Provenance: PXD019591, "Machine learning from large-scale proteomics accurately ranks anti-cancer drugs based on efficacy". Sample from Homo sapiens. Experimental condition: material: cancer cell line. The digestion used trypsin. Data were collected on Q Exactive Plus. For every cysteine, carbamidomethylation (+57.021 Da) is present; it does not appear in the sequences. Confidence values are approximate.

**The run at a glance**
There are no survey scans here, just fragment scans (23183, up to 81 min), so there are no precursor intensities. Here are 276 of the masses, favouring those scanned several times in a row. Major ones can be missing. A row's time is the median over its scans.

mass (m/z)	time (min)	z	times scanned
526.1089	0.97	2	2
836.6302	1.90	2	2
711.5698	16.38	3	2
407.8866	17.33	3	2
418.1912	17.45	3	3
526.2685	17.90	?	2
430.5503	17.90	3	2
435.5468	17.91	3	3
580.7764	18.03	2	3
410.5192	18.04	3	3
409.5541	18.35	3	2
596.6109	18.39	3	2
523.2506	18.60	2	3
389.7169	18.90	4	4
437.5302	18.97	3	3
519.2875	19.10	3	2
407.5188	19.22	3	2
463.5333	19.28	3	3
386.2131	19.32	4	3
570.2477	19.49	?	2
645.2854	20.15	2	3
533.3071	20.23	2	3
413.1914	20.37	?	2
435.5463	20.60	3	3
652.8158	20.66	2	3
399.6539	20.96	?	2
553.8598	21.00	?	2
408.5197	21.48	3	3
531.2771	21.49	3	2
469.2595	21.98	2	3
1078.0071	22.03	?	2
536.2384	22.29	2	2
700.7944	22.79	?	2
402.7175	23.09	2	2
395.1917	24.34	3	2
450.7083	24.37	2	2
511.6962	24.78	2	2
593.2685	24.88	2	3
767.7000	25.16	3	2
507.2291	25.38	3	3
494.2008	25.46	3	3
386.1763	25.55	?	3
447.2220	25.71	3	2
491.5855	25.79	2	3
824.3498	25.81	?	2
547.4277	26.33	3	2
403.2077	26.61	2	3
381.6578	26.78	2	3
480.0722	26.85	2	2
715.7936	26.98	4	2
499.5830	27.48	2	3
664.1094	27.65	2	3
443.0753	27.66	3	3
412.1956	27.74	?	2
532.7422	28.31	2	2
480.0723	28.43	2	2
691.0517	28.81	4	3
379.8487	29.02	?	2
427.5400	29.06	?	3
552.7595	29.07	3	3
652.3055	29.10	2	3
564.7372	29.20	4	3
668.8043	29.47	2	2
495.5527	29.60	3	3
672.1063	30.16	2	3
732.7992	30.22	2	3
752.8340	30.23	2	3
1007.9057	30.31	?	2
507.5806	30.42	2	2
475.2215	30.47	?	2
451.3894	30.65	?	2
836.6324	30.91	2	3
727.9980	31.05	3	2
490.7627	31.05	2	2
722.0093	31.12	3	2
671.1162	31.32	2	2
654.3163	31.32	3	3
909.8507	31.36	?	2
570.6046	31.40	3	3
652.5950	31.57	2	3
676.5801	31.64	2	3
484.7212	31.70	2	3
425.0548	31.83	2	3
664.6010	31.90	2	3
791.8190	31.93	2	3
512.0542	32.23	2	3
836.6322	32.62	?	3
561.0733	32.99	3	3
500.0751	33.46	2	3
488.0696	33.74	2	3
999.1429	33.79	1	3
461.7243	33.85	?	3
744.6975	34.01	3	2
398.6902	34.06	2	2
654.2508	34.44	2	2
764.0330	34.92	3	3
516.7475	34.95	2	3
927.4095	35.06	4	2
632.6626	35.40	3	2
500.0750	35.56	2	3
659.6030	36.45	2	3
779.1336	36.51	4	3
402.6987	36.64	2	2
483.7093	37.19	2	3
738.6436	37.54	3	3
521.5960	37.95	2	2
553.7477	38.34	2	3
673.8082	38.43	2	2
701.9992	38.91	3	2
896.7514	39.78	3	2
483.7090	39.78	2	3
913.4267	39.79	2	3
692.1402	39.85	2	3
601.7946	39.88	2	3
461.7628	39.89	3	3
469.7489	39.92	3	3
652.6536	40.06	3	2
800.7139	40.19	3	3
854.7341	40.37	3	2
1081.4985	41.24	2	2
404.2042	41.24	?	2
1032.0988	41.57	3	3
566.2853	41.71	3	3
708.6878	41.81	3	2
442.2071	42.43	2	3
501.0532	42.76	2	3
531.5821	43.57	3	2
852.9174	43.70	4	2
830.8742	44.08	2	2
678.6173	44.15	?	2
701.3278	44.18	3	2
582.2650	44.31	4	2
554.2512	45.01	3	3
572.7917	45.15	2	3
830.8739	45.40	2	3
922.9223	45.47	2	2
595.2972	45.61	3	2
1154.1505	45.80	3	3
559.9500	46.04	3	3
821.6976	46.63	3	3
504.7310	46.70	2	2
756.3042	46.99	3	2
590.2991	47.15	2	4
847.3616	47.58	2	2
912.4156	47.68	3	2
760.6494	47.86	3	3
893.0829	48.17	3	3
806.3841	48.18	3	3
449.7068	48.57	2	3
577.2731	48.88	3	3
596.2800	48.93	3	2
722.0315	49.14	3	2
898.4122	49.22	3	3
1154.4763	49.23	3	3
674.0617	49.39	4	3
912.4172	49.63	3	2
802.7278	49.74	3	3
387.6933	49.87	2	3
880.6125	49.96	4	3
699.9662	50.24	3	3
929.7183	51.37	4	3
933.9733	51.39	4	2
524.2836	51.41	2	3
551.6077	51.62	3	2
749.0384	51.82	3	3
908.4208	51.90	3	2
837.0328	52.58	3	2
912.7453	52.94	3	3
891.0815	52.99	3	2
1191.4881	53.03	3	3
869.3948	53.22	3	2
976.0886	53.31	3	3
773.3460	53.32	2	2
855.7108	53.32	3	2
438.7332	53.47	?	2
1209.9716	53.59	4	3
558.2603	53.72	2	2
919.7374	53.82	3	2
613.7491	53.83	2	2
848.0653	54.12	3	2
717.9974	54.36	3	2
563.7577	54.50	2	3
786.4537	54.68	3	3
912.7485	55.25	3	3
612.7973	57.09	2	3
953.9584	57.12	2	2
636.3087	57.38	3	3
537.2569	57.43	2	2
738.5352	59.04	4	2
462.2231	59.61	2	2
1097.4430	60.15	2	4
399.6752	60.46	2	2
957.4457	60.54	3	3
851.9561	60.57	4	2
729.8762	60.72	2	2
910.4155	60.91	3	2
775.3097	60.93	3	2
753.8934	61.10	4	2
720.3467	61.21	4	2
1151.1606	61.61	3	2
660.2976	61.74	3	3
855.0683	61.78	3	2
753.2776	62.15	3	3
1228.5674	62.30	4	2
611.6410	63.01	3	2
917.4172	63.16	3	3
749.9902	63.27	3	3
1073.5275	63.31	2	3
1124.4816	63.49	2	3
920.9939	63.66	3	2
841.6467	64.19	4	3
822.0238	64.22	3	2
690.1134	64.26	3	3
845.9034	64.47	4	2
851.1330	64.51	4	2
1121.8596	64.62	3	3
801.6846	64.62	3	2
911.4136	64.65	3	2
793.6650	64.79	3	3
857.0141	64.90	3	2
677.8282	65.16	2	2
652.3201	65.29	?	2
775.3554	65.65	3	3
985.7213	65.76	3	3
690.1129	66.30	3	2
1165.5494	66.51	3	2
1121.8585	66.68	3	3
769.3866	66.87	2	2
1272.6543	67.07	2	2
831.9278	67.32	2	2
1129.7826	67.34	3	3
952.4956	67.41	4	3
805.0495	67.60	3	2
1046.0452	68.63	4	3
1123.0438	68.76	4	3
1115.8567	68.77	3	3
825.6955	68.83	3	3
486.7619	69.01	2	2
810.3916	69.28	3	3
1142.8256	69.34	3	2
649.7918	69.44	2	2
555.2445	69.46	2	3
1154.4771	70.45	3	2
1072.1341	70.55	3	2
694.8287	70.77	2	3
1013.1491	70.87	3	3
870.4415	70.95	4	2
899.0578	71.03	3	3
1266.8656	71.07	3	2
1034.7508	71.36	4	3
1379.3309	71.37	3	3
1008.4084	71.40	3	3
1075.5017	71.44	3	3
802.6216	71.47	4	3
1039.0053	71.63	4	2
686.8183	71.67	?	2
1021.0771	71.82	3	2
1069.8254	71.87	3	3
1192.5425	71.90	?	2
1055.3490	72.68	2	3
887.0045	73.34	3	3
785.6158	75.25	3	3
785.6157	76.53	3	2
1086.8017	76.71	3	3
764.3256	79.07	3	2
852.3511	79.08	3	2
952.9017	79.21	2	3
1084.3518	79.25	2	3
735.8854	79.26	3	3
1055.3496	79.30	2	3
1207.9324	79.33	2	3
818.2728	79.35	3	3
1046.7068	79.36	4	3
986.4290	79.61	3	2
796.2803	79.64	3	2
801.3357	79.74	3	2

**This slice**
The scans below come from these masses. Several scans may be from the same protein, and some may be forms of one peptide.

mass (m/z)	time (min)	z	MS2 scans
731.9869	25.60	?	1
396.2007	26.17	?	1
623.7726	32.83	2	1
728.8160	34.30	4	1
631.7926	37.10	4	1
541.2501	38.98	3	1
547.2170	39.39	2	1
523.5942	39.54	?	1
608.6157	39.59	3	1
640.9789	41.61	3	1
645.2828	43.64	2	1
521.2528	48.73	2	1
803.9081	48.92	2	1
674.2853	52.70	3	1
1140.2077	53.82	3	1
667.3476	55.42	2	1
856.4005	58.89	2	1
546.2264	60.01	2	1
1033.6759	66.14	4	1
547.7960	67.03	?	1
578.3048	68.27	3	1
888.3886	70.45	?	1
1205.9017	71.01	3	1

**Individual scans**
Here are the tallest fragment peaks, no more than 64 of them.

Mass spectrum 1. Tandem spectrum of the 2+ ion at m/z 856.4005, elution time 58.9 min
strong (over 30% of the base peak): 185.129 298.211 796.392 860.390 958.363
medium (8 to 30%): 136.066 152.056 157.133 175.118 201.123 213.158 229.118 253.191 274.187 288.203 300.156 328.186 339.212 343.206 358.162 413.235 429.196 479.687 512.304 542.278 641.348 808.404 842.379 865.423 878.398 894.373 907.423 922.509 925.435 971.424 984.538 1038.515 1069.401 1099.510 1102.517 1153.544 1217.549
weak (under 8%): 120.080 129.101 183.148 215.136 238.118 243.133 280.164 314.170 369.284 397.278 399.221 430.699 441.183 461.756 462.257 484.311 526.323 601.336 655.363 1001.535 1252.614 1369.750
Proposed sequence: AILVDLEPGTM[Oxidation]DS[Phospho]VR, probability 0.98
Explained peaks:
* 175.12 = y(1)+
* 274.19 = y(2)+
* 441.18 = y(3)+
* 958.36 = y(8)+
* 479.69 = y(8)++
* 185.13 = b(2)+
* 298.21 = b(3)+
* 397.28 = b(4)+
* 512.30 = b(5)+
* 343.21 = y(3)-H3PO4+
* 860.39 = y(8)-H3PO4+
* 894.37 = y(8)-CH4SO+
* 430.70 = y(8)-H3PO4++
* 1069.40 = y(9)-H2O+
* 1102.52 = y(10)-H3PO4+
* 1217.55 = y(11)-H3PO4+
* 157.13 = a(2)+
* 369.28 = a(4)+
* 484.31 = a(5)+
* 201.12 = int DL-CO
* 213.16 = int LV
* 215.14 = int LE-CO
* 229.12 = int DL
* 243.13 = int LE
* 328.19 = int LVD
* 358.16 = int DLE

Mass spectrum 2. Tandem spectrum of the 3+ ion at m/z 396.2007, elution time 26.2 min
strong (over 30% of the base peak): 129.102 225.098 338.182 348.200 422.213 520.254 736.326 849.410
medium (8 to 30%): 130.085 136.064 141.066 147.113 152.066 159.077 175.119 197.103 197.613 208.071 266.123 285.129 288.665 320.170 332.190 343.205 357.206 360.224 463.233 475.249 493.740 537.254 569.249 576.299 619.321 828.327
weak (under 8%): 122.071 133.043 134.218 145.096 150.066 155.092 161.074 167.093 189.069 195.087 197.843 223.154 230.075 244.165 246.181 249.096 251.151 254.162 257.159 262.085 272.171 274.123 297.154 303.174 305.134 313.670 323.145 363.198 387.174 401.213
Proposed sequence: ISHICTDNVK, probability 0.99
Explained peaks:
* 147.11 = y(1)+
* 246.18 = y(2)+
* 360.22 = y(3)+
* 475.25 = y(4)+
* 576.30 = y(5)+
* 736.33 = y(6)+
* 849.41 = y(7)+
* 493.74 = y(8)++
* 537.25 = y(9)++
* 338.18 = b(3)+
* 129.10 = y(1)-H2O+
* 130.09 = y(1)-NH3+
* 320.17 = b(3)-H2O+
* 133.04 = imm(C(cam))

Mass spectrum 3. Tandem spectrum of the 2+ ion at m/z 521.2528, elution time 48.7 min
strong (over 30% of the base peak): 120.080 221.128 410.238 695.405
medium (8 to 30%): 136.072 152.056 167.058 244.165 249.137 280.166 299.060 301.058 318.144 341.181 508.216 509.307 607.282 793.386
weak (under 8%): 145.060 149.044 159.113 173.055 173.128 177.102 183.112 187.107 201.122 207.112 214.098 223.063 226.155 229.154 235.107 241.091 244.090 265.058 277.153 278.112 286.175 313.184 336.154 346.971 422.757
Proposed sequence: TFSVVPS[Phospho]PK, probability 0.99
Explained peaks:
* 244.17 = y(2)+
* 508.22 = y(4)+
* 607.28 = y(5)+
* 793.39 = y(7)+
* 336.15 = b(3)+
* 226.16 = y(2)-H2O+
* 313.18 = y(3)-H3PO4+
* 410.24 = y(4)-H3PO4+
* 509.31 = y(5)-H3PO4+
* 695.41 = y(7)-H3PO4+
* 318.14 = b(3)-H2O+
* 221.13 = a(2)+
* 159.11 = int SV-CO
* 187.11 = int SV
* 207.11 = int FS-CO
* 235.11 = int FS
* 265.06 = int PS[Phospho]
* 286.18 = int SVV
* 120.08 = imm(F)

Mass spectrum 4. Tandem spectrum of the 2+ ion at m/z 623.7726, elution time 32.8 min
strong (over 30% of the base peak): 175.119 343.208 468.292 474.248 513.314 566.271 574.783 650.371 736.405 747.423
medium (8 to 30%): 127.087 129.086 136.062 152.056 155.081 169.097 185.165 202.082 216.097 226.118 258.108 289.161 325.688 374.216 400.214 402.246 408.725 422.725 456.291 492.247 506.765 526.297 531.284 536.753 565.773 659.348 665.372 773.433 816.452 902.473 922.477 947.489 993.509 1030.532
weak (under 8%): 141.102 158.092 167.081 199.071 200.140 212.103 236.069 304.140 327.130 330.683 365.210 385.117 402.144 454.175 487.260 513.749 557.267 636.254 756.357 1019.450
Proposed sequence: SNMS[Phospho]PHGLPAR, probability 0.99
Explained peaks:
* 175.12 = y(1)+
* 343.21 = y(3)+
* 456.29 = y(4)+
* 513.31 = y(5)+
* 650.37 = y(6)+
* 325.69 = y(6)++
* 747.42 = y(7)+
* 374.22 = y(7)++
* 202.08 = b(2)+
* 158.09 = y(1)-NH3+
* 816.45 = y(8)-H3PO4+
* 408.73 = y(8)-H3PO4++
* 947.49 = y(9)-H3PO4+
* 474.25 = y(9)-H3PO4++
* 402.14 = b(4)-H3PO4+
* 636.25 = b(6)-H3PO4+
* 574.78 = prec-H3PO4++
* 141.10 = int PA-CO
* 169.10 = int PA

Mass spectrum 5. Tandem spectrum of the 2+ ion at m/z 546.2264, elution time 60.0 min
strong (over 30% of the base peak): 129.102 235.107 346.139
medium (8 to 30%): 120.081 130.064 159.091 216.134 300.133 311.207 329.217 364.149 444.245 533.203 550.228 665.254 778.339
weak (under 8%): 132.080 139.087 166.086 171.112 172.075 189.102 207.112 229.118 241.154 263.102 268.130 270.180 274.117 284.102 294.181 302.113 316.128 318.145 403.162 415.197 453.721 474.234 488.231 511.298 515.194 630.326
Proposed sequence: SKLDWES[Phospho]F, probability 0.99
Explained peaks:
* 166.09 = y(1)+
* 216.13 = b(2)+
* 329.22 = b(3)+
* 444.25 = b(4)+
* 630.33 = b(5)+
* 235.11 = y(2)-H3PO4+
* 364.15 = y(3)-H3PO4+
* 550.23 = y(4)-H3PO4+
* 665.25 = y(5)-H3PO4+
* 778.34 = y(6)-H3PO4+
* 453.72 = y(7)-H3PO4++
* 311.21 = b(3)-H2O+
* 229.12 = int LD
* 274.12 = int DW-CO
* 302.11 = int DW
* 316.13 = int WE
* 415.20 = int LDW
* 120.08 = imm(F)
* 159.09 = imm(W)

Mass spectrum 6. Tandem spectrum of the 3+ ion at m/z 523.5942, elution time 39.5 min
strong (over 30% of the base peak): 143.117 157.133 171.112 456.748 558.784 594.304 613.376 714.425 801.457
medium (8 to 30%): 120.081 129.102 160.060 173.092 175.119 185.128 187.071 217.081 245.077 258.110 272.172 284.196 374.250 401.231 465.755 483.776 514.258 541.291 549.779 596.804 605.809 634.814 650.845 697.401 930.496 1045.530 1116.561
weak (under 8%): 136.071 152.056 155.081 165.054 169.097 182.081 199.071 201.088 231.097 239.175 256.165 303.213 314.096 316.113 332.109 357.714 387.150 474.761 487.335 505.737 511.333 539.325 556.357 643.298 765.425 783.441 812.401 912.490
Proposed sequence: GILAADESTGS[Phospho]IAKR, probability 0.99
Explained peaks:
* 175.12 = y(1)+
* 303.21 = y(2)+
* 374.25 = y(3)+
* 487.34 = y(4)+
* 812.40 = y(7)+
* 643.30 = y(12)++
* 171.11 = b(2)+
* 284.20 = b(3)+
* 556.36 = y(5)-H3PO4+
* 613.38 = y(6)-H3PO4+
* 714.43 = y(7)-H3PO4+
* 357.71 = y(7)-H3PO4++
* 801.46 = y(8)-H3PO4+
* 401.23 = y(8)-H3PO4++
* 930.50 = y(9)-H3PO4+
* 465.76 = y(9)-H3PO4++
* 505.74 = y(9)-H2O++
* 1045.53 = y(10)-H3PO4+
* 1116.56 = y(11)-H3PO4+
* 558.78 = y(11)-H3PO4++
* 594.30 = y(12)-H3PO4++
* 650.85 = y(13)-H3PO4++
* 143.12 = a(2)+
* 157.13 = int LA-CO
* 185.13 = int LA
* 187.07 = int AD
* 199.07 = int ES-H2O
* 217.08 = int ES
* 245.08 = int DE
* 256.17 = int LAA
* 258.11 = int AAD
* 314.10 = int DES-H2O
* 316.11 = int ADE
* 332.11 = int DES
* 387.15 = int AADE

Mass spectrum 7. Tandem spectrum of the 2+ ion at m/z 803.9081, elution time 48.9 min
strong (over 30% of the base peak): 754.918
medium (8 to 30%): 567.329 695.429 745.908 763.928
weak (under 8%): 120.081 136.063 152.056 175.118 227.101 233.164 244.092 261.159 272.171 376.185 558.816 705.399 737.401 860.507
Proposed sequence: LFDQQLS[Phospho]PGLRPR, probability 0.85
Explained peaks:
* 175.12 = y(1)+
* 272.17 = y(2)+
* 695.43 = y(6)+
* 261.16 = b(2)+
* 376.19 = b(3)+
* 567.33 = y(10)-H3PO4++
* 233.16 = a(2)+
* 754.92 = prec-H3PO4++
* 244.09 = int DQ
* 120.08 = imm(F)

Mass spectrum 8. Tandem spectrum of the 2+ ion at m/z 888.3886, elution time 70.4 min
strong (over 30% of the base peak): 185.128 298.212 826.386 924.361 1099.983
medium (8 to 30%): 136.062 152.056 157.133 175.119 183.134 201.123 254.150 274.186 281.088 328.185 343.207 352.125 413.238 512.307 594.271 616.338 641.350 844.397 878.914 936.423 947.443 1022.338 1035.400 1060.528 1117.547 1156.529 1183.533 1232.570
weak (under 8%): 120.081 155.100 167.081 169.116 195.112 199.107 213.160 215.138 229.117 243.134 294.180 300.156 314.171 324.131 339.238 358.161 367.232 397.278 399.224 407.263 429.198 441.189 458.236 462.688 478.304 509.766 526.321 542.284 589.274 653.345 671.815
Relative to scan 1, the neutral mass is about 63.98 Da heavier. Shared peaks include that scan's b(2)+, b(3)+, b(4)+, b(5)+, y(1)+, y(2)+ and y(3)+. Moved by the same mass: scan 1's y(8)+ to 1022.34.
Proposed sequence: AILVDLEPGT[Phospho]MDS[Phospho]VR, probability 0.99
Explained peaks:
* 175.12 = y(1)+
* 274.19 = y(2)+
* 441.19 = y(3)+
* 1022.34 = y(8)+
* 185.13 = b(2)+
* 298.21 = b(3)+
* 397.28 = b(4)+
* 512.31 = b(5)+
* 343.21 = y(3)-H3PO4+
* 458.24 = y(4)-H3PO4+
* 589.27 = y(5)-H3PO4+
* 924.36 = y(8)-H3PO4+
* 462.69 = y(8)-H3PO4++
* 157.13 = a(2)+
* 328.19 = int LVD
* 358.16 = int DLE

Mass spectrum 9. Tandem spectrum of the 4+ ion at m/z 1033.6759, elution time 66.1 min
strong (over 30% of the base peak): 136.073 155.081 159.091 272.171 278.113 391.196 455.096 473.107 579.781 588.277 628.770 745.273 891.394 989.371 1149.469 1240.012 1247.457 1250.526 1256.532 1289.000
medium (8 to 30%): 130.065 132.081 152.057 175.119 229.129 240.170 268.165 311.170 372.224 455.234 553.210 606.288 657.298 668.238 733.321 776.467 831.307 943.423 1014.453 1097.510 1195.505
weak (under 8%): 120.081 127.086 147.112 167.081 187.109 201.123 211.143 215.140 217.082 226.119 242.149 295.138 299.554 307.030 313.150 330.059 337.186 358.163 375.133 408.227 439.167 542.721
Proposed sequence: DTFEHDPSES[Phospho]IDEFNKSSATSGDIWPGLSAYDNS[Phospho]PR, probability 0.35; DTFEHDPS[Phospho]ESIDEFNKSSATSGDIWPGLSAYDNS[Phospho]PR, probability 0.30; DTFEHDPSESIDEFNKSS[Phospho]ATSGDIWPGLSAYDNS[Phospho]PR, probability 0.05; DTFEHDPSESIDEFNKS[Phospho]SATSGDIWPGLSAYDNS[Phospho]PR, probability 0.05
The site of the modification is ambiguous.
Explained peaks (best match):
* 175.12 = y(1)+
* 272.17 = y(2)+
* 439.17 = y(3)+
* 553.21 = y(4)+
* 668.24 = y(5)+
* 831.31 = y(6)+
* 989.37 = y(8)+
* 1256.53 = y(11)+
* 628.77 = y(11)++
* 217.08 = b(2)+
* 745.27 = b(6)+
* 1289.00 = b(23)++
* 455.23 = y(4)-H3PO4+
* 733.32 = y(6)-H3PO4+
* 891.39 = y(8)-H3PO4+
* 542.72 = y(9)-H2O++
* 579.78 = y(11)-H3PO4++
* 1240.01 = b(23)-H3PO4++
* 127.09 = int PG-CO
* 155.08 = int PG
* 201.12 = int LS
* 268.17 = int PGL
* 358.16 = int IDE
* 120.08 = imm(F)
* 136.07 = imm(Y)
* 159.09 = imm(W)

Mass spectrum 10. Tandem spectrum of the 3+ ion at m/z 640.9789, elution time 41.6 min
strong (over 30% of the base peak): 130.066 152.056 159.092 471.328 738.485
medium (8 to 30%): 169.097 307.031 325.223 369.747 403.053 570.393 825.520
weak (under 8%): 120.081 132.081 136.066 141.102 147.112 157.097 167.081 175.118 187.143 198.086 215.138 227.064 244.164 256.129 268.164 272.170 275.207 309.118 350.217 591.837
Proposed sequence: QSQS[Phospho]PSTNWSPAVPVKK, probability 0.70; QS[Phospho]QSPSTNWSPAVPVKK, probability 0.10; QSQSPS[Phospho]TNWSPAVPVKK, probability 0.05
The site of the modification is ambiguous.
Explained peaks (best match):
* 147.11 = y(1)+
* 275.21 = y(2)+
* 471.33 = y(4)+
* 570.39 = y(5)+
* 738.49 = y(7)+
* 369.75 = y(7)++
* 825.52 = y(8)+
* 198.09 = b(2)-H2O+
* 141.10 = int PA-CO
* 169.10 = int PA
* 256.13 = int SPA
* 268.16 = int PAV
* 325.22 = int PVK
* 159.09 = imm(W)

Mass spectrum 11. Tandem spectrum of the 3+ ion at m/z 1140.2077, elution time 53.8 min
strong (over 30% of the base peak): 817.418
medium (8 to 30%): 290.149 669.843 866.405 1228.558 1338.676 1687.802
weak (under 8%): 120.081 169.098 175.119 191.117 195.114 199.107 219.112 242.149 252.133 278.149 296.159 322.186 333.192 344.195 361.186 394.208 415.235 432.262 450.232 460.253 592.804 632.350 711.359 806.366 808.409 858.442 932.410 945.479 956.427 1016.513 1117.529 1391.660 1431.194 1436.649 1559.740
Proposed sequence: AFAAVPTSHPPEDAPAQPPTPGPAASPEQLS[Phospho]FR, probability 0.95
Explained peaks:
* 175.12 = y(1)+
* 322.19 = y(2)+
* 956.43 = y(7)+
* 1436.65 = y(13)+
* 866.41 = y(16)++
* 219.11 = b(2)+
* 290.15 = b(3)+
* 361.19 = b(4)+
* 460.25 = b(5)+
* 1391.66 = b(14)+
* 1559.74 = b(16)+
* 1687.80 = b(17)+
* 632.35 = y(5)-H3PO4+
* 858.44 = y(7)-H3PO4+
* 945.48 = y(8)-H3PO4+
* 1016.51 = y(9)-H3PO4+
* 592.80 = y(11)-H3PO4++
* 1338.68 = y(13)-H3PO4+
* 669.84 = y(13)-H3PO4++
* 817.42 = y(16)-H3PO4++
* 1431.19 = y(28)-H3PO4++
* 191.12 = a(2)+
* 333.19 = a(4)+
* 432.26 = a(5)+
* 169.10 = int AP
* 195.11 = int PP
* 199.11 = int PT
* 242.15 = int QL
* 252.13 = int PGP
* 278.15 = int PPT-H2O
* 296.16 = int PPT
* 394.21 = int PAQP
* 450.23 = int PPTPG
* 120.08 = imm(F)

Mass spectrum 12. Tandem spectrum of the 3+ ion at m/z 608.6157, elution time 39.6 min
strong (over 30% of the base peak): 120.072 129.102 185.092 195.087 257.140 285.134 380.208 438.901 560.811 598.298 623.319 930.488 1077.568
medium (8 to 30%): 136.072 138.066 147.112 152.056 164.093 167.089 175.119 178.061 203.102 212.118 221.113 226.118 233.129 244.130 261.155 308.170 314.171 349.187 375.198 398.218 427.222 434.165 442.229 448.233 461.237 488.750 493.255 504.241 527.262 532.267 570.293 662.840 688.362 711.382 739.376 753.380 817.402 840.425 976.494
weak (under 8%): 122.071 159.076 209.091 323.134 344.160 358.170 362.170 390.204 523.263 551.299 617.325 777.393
Proposed sequence: GHLSRPEAQSLS[Phospho]PYTT, probability 0.95
Explained peaks:
* 221.11 = y(2)+
* 195.09 = b(2)+
* 308.17 = b(3)+
* 551.30 = b(5)+
* 777.39 = b(7)+
* 976.49 = b(9)+
* 488.75 = b(9)++
* 532.27 = b(10)++
* 203.10 = y(2)-H2O+
* 523.26 = b(10)-H2O++
* 623.32 = b(12)-H3PO4++
* 753.38 = b(14)-H3PO4++
* 344.16 = int PYT-H2O
* 362.17 = int PYT

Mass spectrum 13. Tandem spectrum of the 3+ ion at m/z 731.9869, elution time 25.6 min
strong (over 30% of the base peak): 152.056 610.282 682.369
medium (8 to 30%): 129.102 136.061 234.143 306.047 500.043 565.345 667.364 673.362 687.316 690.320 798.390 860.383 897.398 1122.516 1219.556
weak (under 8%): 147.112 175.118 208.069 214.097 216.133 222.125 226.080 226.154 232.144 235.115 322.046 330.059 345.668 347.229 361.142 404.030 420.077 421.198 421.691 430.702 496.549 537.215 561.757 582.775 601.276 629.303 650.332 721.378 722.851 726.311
Proposed sequence: QSEKPHS[Phospho]TPPQSCTSDLSK, probability 0.45; QSEKPHST[Phospho]PPQSCTSDLSK, probability 0.25; QS[Phospho]EKPHSTPPQSCTSDLSK, probability 0.20
The site of the modification is ambiguous.
Explained peaks (best match):
* 147.11 = y(1)+
* 234.14 = y(2)+
* 347.23 = y(3)+
* 650.33 = y(6)+
* 897.40 = y(8)+
* 1122.52 = y(10)+
* 561.76 = y(10)++
* 1219.56 = y(11)+
* 610.28 = y(11)++
* 129.10 = y(1)-H2O+
* 216.13 = y(2)-H2O+
* 601.28 = y(11)-H2O++
* 690.32 = b(6)-NH3+
* 726.31 = prec-NH3+++

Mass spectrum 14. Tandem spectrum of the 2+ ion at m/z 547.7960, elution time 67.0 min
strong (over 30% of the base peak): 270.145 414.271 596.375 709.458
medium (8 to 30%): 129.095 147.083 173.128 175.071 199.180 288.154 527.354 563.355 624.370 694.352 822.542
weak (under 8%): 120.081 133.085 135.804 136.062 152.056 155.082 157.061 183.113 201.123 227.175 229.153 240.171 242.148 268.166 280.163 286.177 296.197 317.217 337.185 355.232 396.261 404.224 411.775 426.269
Proposed sequence: LSSLIIGPS[Phospho]K, probability 0.90
Explained peaks:
* 694.35 = y(6)+
* 404.22 = y(7)++
* 201.12 = b(2)+
* 288.15 = b(3)+
* 242.15 = y(5)-H3PO4++
* 596.38 = y(6)-H3PO4+
* 709.46 = y(7)-H3PO4+
* 355.23 = y(7)-H3PO4++
* 183.11 = b(2)-H2O+
* 270.15 = b(3)-H2O+
* 173.13 = a(2)+
* 155.08 = int GP
* 157.06 = int SS-H2O
* 175.07 = int SS
* 199.18 = int LI-CO
* 227.18 = int LI
* 268.17 = int IGP

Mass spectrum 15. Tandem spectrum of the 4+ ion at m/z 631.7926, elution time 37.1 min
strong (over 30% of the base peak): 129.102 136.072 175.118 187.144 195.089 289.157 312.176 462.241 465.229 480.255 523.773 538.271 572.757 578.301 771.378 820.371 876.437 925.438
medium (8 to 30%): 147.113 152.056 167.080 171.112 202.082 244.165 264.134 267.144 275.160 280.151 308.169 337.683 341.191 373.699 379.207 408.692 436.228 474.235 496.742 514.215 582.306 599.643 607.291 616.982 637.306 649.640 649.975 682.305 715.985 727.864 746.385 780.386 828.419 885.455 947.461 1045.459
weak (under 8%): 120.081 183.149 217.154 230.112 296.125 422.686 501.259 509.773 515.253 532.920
Proposed sequence: HGLATPPLSSTLRS[Phospho]PSHS[Phospho]PEHR, probability 0.30; HGLATPPLSS[Phospho]TLRSPSHS[Phospho]PEHR, probability 0.20; HGLATPPLS[Phospho]STLRSPSHS[Phospho]PEHR, probability 0.20; HGLATPPLSSTLRSPS[Phospho]HS[Phospho]PEHR, probability 0.15
The site of the modification is ambiguous.
Explained peaks (best match):
* 175.12 = y(1)+
* 312.18 = y(2)+
* 538.27 = y(4)+
* 682.31 = y(17)+++
* 715.99 = y(18)+++
* 195.09 = b(2)+
* 308.17 = b(3)+
* 379.21 = b(4)+
* 480.26 = b(5)+
* 289.16 = b(6)++
* 337.68 = b(7)++
* 607.29 = b(17)+++
* 820.37 = y(14)-H3PO4++
* 925.44 = y(16)-H3PO4++
* 462.24 = b(5)-H2O+
* 280.15 = b(6)-H2O++

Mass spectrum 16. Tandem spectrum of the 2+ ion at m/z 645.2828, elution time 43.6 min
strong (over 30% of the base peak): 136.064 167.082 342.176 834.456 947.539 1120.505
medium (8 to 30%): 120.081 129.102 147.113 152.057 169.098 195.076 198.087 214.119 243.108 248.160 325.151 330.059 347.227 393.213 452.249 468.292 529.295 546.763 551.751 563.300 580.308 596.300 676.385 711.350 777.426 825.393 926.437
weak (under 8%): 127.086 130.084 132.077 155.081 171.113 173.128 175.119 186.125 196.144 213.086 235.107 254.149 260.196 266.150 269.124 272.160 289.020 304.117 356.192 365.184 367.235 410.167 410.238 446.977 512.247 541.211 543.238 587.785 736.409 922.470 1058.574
Proposed sequence: VS[Phospho]PTNMQGFTK, probability 0.99
Explained peaks:
* 147.11 = y(1)+
* 248.16 = y(2)+
* 452.25 = y(4)+
* 580.31 = y(5)+
* 711.35 = y(6)+
* 825.39 = y(7)+
* 926.44 = y(8)+
* 512.25 = y(9)++
* 129.10 = y(1)-H2O+
* 130.08 = y(1)-NH3+
* 546.76 = y(10)-H3PO4++
* 169.10 = b(2)-H3PO4+
* 266.15 = b(3)-H3PO4+
* 596.30 = prec-H3PO4++
* 120.08 = imm(F)

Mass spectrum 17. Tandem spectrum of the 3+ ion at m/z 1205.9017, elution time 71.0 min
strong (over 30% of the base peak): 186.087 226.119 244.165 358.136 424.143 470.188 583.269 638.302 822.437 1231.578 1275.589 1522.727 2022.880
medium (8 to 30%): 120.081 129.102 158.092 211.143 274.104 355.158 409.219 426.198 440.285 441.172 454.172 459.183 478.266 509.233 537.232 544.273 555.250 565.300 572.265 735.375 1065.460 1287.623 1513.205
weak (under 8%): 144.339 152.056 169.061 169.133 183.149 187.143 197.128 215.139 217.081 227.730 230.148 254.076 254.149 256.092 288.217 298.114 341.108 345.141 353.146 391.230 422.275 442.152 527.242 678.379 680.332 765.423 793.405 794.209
Proposed sequence: NAGDTLPQEDLPLTKPEMFENPLY[Phospho]GSLSSFPK, probability 0.90
Explained peaks:
* 244.17 = y(2)+
* 391.23 = y(3)+
* 478.27 = y(4)+
* 565.30 = y(5)+
* 678.38 = y(6)+
* 765.42 = y(7)+
* 822.44 = y(8)+
* 1065.46 = y(9)+
* 1275.59 = y(11)+
* 638.30 = y(11)++
* 2022.88 = y(17)+
* 1231.58 = y(21)++
* 1522.73 = y(26)++
* 186.09 = b(2)+
* 358.14 = b(4)+
* 459.18 = b(5)+
* 572.27 = b(6)+
* 129.10 = y(1)-H2O+
* 169.06 = b(2)-NH3+
* 341.11 = b(4)-NH3+
* 441.17 = b(5)-H2O+
* 442.15 = b(5)-NH3+
* 555.25 = b(6)-NH3+
* 158.09 = a(2)+
* 544.27 = a(6)+
* 183.15 = int LP-CO
* 187.14 = int TL-CO
* 197.13 = int TL-H2O
* 211.14 = int LP
* 215.14 = int TL
* 217.08 = int DT
* 226.12 = int PQ
* 230.15 = int TK
* 256.09 = int GDT-H2O
* 274.10 = int GDT
* 345.14 = int AGDT
* 355.16 = int PQE
* 440.29 = int PLTK
* 454.17 = int PLY[Phospho]
* 470.19 = int PQED
* 583.27 = int PQEDL
* 120.08 = imm(F)

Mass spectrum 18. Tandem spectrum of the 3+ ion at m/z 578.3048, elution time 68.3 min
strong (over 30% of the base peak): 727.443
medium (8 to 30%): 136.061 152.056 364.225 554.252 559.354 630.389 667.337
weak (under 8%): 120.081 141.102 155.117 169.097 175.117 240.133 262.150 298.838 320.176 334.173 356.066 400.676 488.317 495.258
Proposed sequence: S[Phospho]LEQNIQLPAALLSR, probability 0.99
Explained peaks:
* 175.12 = y(1)+
* 262.15 = y(2)+
* 488.32 = y(4)+
* 559.35 = y(5)+
* 630.39 = y(6)+
* 727.44 = y(7)+
* 364.23 = y(7)++
* 554.25 = b(5)-H3PO4+
* 667.34 = b(6)-H3PO4+
* 141.10 = int PA-CO
* 169.10 = int PA
* 240.13 = int PAA

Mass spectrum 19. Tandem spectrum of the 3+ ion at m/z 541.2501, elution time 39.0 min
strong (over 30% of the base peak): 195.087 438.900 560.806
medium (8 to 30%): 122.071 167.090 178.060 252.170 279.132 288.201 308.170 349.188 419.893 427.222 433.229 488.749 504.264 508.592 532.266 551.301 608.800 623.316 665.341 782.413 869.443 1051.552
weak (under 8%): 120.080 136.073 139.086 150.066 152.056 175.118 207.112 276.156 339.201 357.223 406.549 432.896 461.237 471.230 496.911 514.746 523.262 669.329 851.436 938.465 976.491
Compared with scan 12, the neutral mass is about 202.10 Da lighter. Shared peaks include scan 12's b(2)+, b(3)+, b(5)+, b(9)+, b(9)++ and b(10)++.
Proposed sequence: GHLSRPEAQSLS[Phospho]PY, probability 0.90
Explained peaks:
* 279.13 = y(2)+
* 195.09 = b(2)+
* 308.17 = b(3)+
* 551.30 = b(5)+
* 276.16 = b(5)++
* 976.49 = b(9)+
* 488.75 = b(9)++
* 532.27 = b(10)++
* 461.24 = y(4)-H3PO4+
* 608.80 = y(11)-H3PO4++
* 665.34 = y(12)-H3PO4++
* 523.26 = b(10)-H2O++
* 623.32 = b(12)-H3PO4++
* 167.09 = a(2)+
* 508.59 = prec-H3PO4+++
* 357.22 = int LSR

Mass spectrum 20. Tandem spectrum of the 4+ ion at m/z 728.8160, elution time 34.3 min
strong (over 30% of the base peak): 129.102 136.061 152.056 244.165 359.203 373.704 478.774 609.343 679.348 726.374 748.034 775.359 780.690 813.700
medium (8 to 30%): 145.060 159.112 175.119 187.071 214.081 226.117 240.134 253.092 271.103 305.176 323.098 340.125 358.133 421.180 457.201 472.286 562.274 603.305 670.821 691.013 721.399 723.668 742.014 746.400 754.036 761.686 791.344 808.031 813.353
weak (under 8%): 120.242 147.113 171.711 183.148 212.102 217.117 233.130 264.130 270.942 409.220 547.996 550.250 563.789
Proposed sequence: SGSGSVGNGSSRYS[Phospho]PSQNS[Phospho]PIHHIPSR, probability 0.35; SGS[Phospho]GSVGNGSSRYSPSQNS[Phospho]PIHHIPSR, probability 0.15; SGSGSVGNGSS[Phospho]RYSPSQNS[Phospho]PIHHIPSR, probability 0.10; SGSGSVGNGS[Phospho]SRYSPSQNS[Phospho]PIHHIPSR, probability 0.10
The site of the modification is ambiguous.
Explained peaks (best match):
* 175.12 = y(1)+
* 359.20 = y(3)+
* 472.29 = y(4)+
* 609.34 = y(5)+
* 305.18 = y(5)++
* 746.40 = y(6)+
* 373.70 = y(6)++
* 478.77 = y(8)++
* 562.27 = y(9)++
* 775.36 = y(13)++
* 813.35 = y(21)+++
* 145.06 = b(2)+
* 726.37 = y(13)-H3PO4++
* 214.08 = b(3)-H2O+
* 271.10 = b(4)-H2O+
* 358.13 = b(5)-H2O+
* 457.20 = b(6)-H2O+

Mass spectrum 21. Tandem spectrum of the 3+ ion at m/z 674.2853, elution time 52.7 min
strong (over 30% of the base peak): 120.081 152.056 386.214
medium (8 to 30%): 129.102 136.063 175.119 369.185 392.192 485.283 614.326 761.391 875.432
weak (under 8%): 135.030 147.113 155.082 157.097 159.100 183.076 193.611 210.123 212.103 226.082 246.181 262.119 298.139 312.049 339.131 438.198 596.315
Proposed sequence: EASS[Phospho]VSDFNQNFEVPNR picked at isotope +1, probability 0.30; EASSVS[Phospho]DFNQNFEVPNR picked at isotope +1, probability 0.30; EAS[Phospho]SVSDFNQNFEVPNR picked at isotope +1, probability 0.30
The site of the modification is ambiguous.
Explained peaks (best match):
* 175.12 = y(1)+
* 386.21 = y(3)+
* 193.61 = y(3)++
* 485.28 = y(4)+
* 614.33 = y(5)+
* 761.39 = y(6)+
* 875.43 = y(7)+
* 369.19 = y(3)-NH3+
* 596.32 = y(5)-H2O+
* 183.08 = b(2)-H2O+
* 212.10 = int PN
* 262.12 = int FN
* 120.08 = imm(F)

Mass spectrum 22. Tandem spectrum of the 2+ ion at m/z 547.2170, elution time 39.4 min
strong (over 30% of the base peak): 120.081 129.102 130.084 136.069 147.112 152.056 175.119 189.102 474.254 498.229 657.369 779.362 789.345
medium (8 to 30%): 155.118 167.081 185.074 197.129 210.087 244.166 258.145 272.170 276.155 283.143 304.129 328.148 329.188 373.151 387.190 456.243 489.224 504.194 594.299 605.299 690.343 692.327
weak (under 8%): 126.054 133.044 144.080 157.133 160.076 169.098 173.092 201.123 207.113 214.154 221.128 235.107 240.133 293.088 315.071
Proposed sequence: S[Phospho]FSSMPTEK, probability 0.98
Explained peaks:
* 147.11 = y(1)+
* 276.16 = y(2)+
* 474.25 = y(4)+
* 605.30 = y(5)+
* 692.33 = y(6)+
* 779.36 = y(7)+
* 315.07 = b(2)+
* 129.10 = y(1)-H2O+
* 130.08 = y(1)-NH3+
* 258.15 = y(2)-H2O+
* 456.24 = y(4)-H2O+
* 304.13 = b(3)-H3PO4+
* 498.23 = prec-H3PO4++
* 328.15 = int PTE
* 120.08 = imm(F)

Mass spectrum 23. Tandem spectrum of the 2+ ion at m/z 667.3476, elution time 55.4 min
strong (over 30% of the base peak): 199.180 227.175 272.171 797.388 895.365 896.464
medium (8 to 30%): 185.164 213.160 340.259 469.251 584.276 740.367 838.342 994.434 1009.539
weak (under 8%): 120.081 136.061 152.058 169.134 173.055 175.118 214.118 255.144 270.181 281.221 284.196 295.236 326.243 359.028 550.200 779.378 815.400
Proposed sequence: LLLVGGVDQS[Phospho]PR, probability 0.99
Explained peaks:
* 175.12 = y(1)+
* 272.17 = y(2)+
* 838.34 = y(7)+
* 895.37 = y(8)+
* 994.43 = y(9)+
* 227.18 = b(2)+
* 340.26 = b(3)+
* 255.14 = y(2)-NH3+
* 469.25 = y(4)-H3PO4+
* 550.20 = y(4)-NH3+
* 584.28 = y(5)-H3PO4+
* 740.37 = y(7)-H3PO4+
* 797.39 = y(8)-H3PO4+
* 896.46 = y(9)-H3PO4+
* 1009.54 = y(10)-H3PO4+
* 199.18 = a(2)+
* 185.16 = int LV-CO
* 213.16 = int LV
* 214.12 = int VGG
* 270.18 = int LVG
* 326.24 = int LLV

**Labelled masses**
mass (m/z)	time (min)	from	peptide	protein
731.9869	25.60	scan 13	QSEKPHS[Phospho]TPPQSCTSDLSK (site uncertain)	SPEN
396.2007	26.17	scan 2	ISHICTDNVK	INPP5D
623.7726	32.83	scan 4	SNMS[Phospho]PHGLPAR	MTA1
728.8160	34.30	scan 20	SGSGSVGNGSSRYS[Phospho]PSQNS[Phospho]PIHHIPSR (only a guess)	BCLAF1, if the peptide is right
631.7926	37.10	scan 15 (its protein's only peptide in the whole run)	HGLATPPLSSTLRS[Phospho]PSHS[Phospho]PEHR (only a guess)	CEP135, if the peptide is right (rests on one peptide)
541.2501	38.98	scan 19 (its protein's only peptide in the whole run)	GHLSRPEAQSLS[Phospho]PY	MTA2 (rests on one peptide)
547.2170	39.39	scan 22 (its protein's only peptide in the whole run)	S[Phospho]FSSMPTEK	PLCL2 (rests on one peptide)
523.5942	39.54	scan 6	GILAADESTGS[Phospho]IAKR	ALDOA
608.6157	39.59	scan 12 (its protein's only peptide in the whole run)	GHLSRPEAQSLS[Phospho]PYTT	MTA2 (rests on one peptide)
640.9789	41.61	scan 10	QSQS[Phospho]PSTNWSPAVPVKK (site uncertain)	SRRM1
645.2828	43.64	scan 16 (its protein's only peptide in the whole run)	VS[Phospho]PTNMQGFTK	HDAC3 (rests on one peptide)
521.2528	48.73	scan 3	TFSVVPS[Phospho]PK	TUBB (or a close relative)
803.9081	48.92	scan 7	LFDQQLS[Phospho]PGLRPR	INPP5D
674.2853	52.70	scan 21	EASS[Phospho]VSDFNQNFEVPNR picked at isotope +1 (site uncertain)	MNDA
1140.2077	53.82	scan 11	AFAAVPTSHPPEDAPAQPPTPGPAASPEQLS[Phospho]FR	SCRIB
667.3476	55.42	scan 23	LLLVGGVDQS[Phospho]PR	MCM7
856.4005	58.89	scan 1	AILVDLEPGTM[Oxidation]DS[Phospho]VR	TUBB (or a close relative)
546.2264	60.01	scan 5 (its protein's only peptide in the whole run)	SKLDWES[Phospho]F	CFDP1 (rests on one peptide)
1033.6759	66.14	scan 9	DTFEHDPSES[Phospho]IDEFNKSSATSGDIWPGLSAYDNS[Phospho]PR (only a guess)	BCLAF1, if the peptide is right
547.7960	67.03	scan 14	LSSLIIGPS[Phospho]K	LARP4B
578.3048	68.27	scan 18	S[Phospho]LEQNIQLPAALLSR	MCM7
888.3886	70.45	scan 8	AILVDLEPGT[Phospho]MDS[Phospho]VR	TUBB (or a close relative)
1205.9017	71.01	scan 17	NAGDTLPQEDLPLTKPEMFENPLY[Phospho]GSLSSFPK	INPP5D

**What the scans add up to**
- Scans 1, 3 and 8: 2 peptides of Tubulin beta chain (TUBB, P07437). These scans cover residues 63-77 and 166-174 of its 444 residues. Each could also come from a close relative.
- Scans 2, 7 and 17: 3 peptides of Phosphatidylinositol 3,4,5-trisphosphate 5-phosphatase 1 (INPP5D, Q92835). These scans cover residues 237-249, 502-511 and 999-1030 of its 1189 residues.
- Scans 12 and 19: 2 peptides of Metastasis-associated protein MTA2 (MTA2, O94776). These scans cover residues 424-439 of its 668 residues.
- Scans 18 and 23: 2 peptides of DNA replication licensing factor MCM7 (MCM7, P33993). These scans cover residues 356-367 and 500-514 of its 719 residues.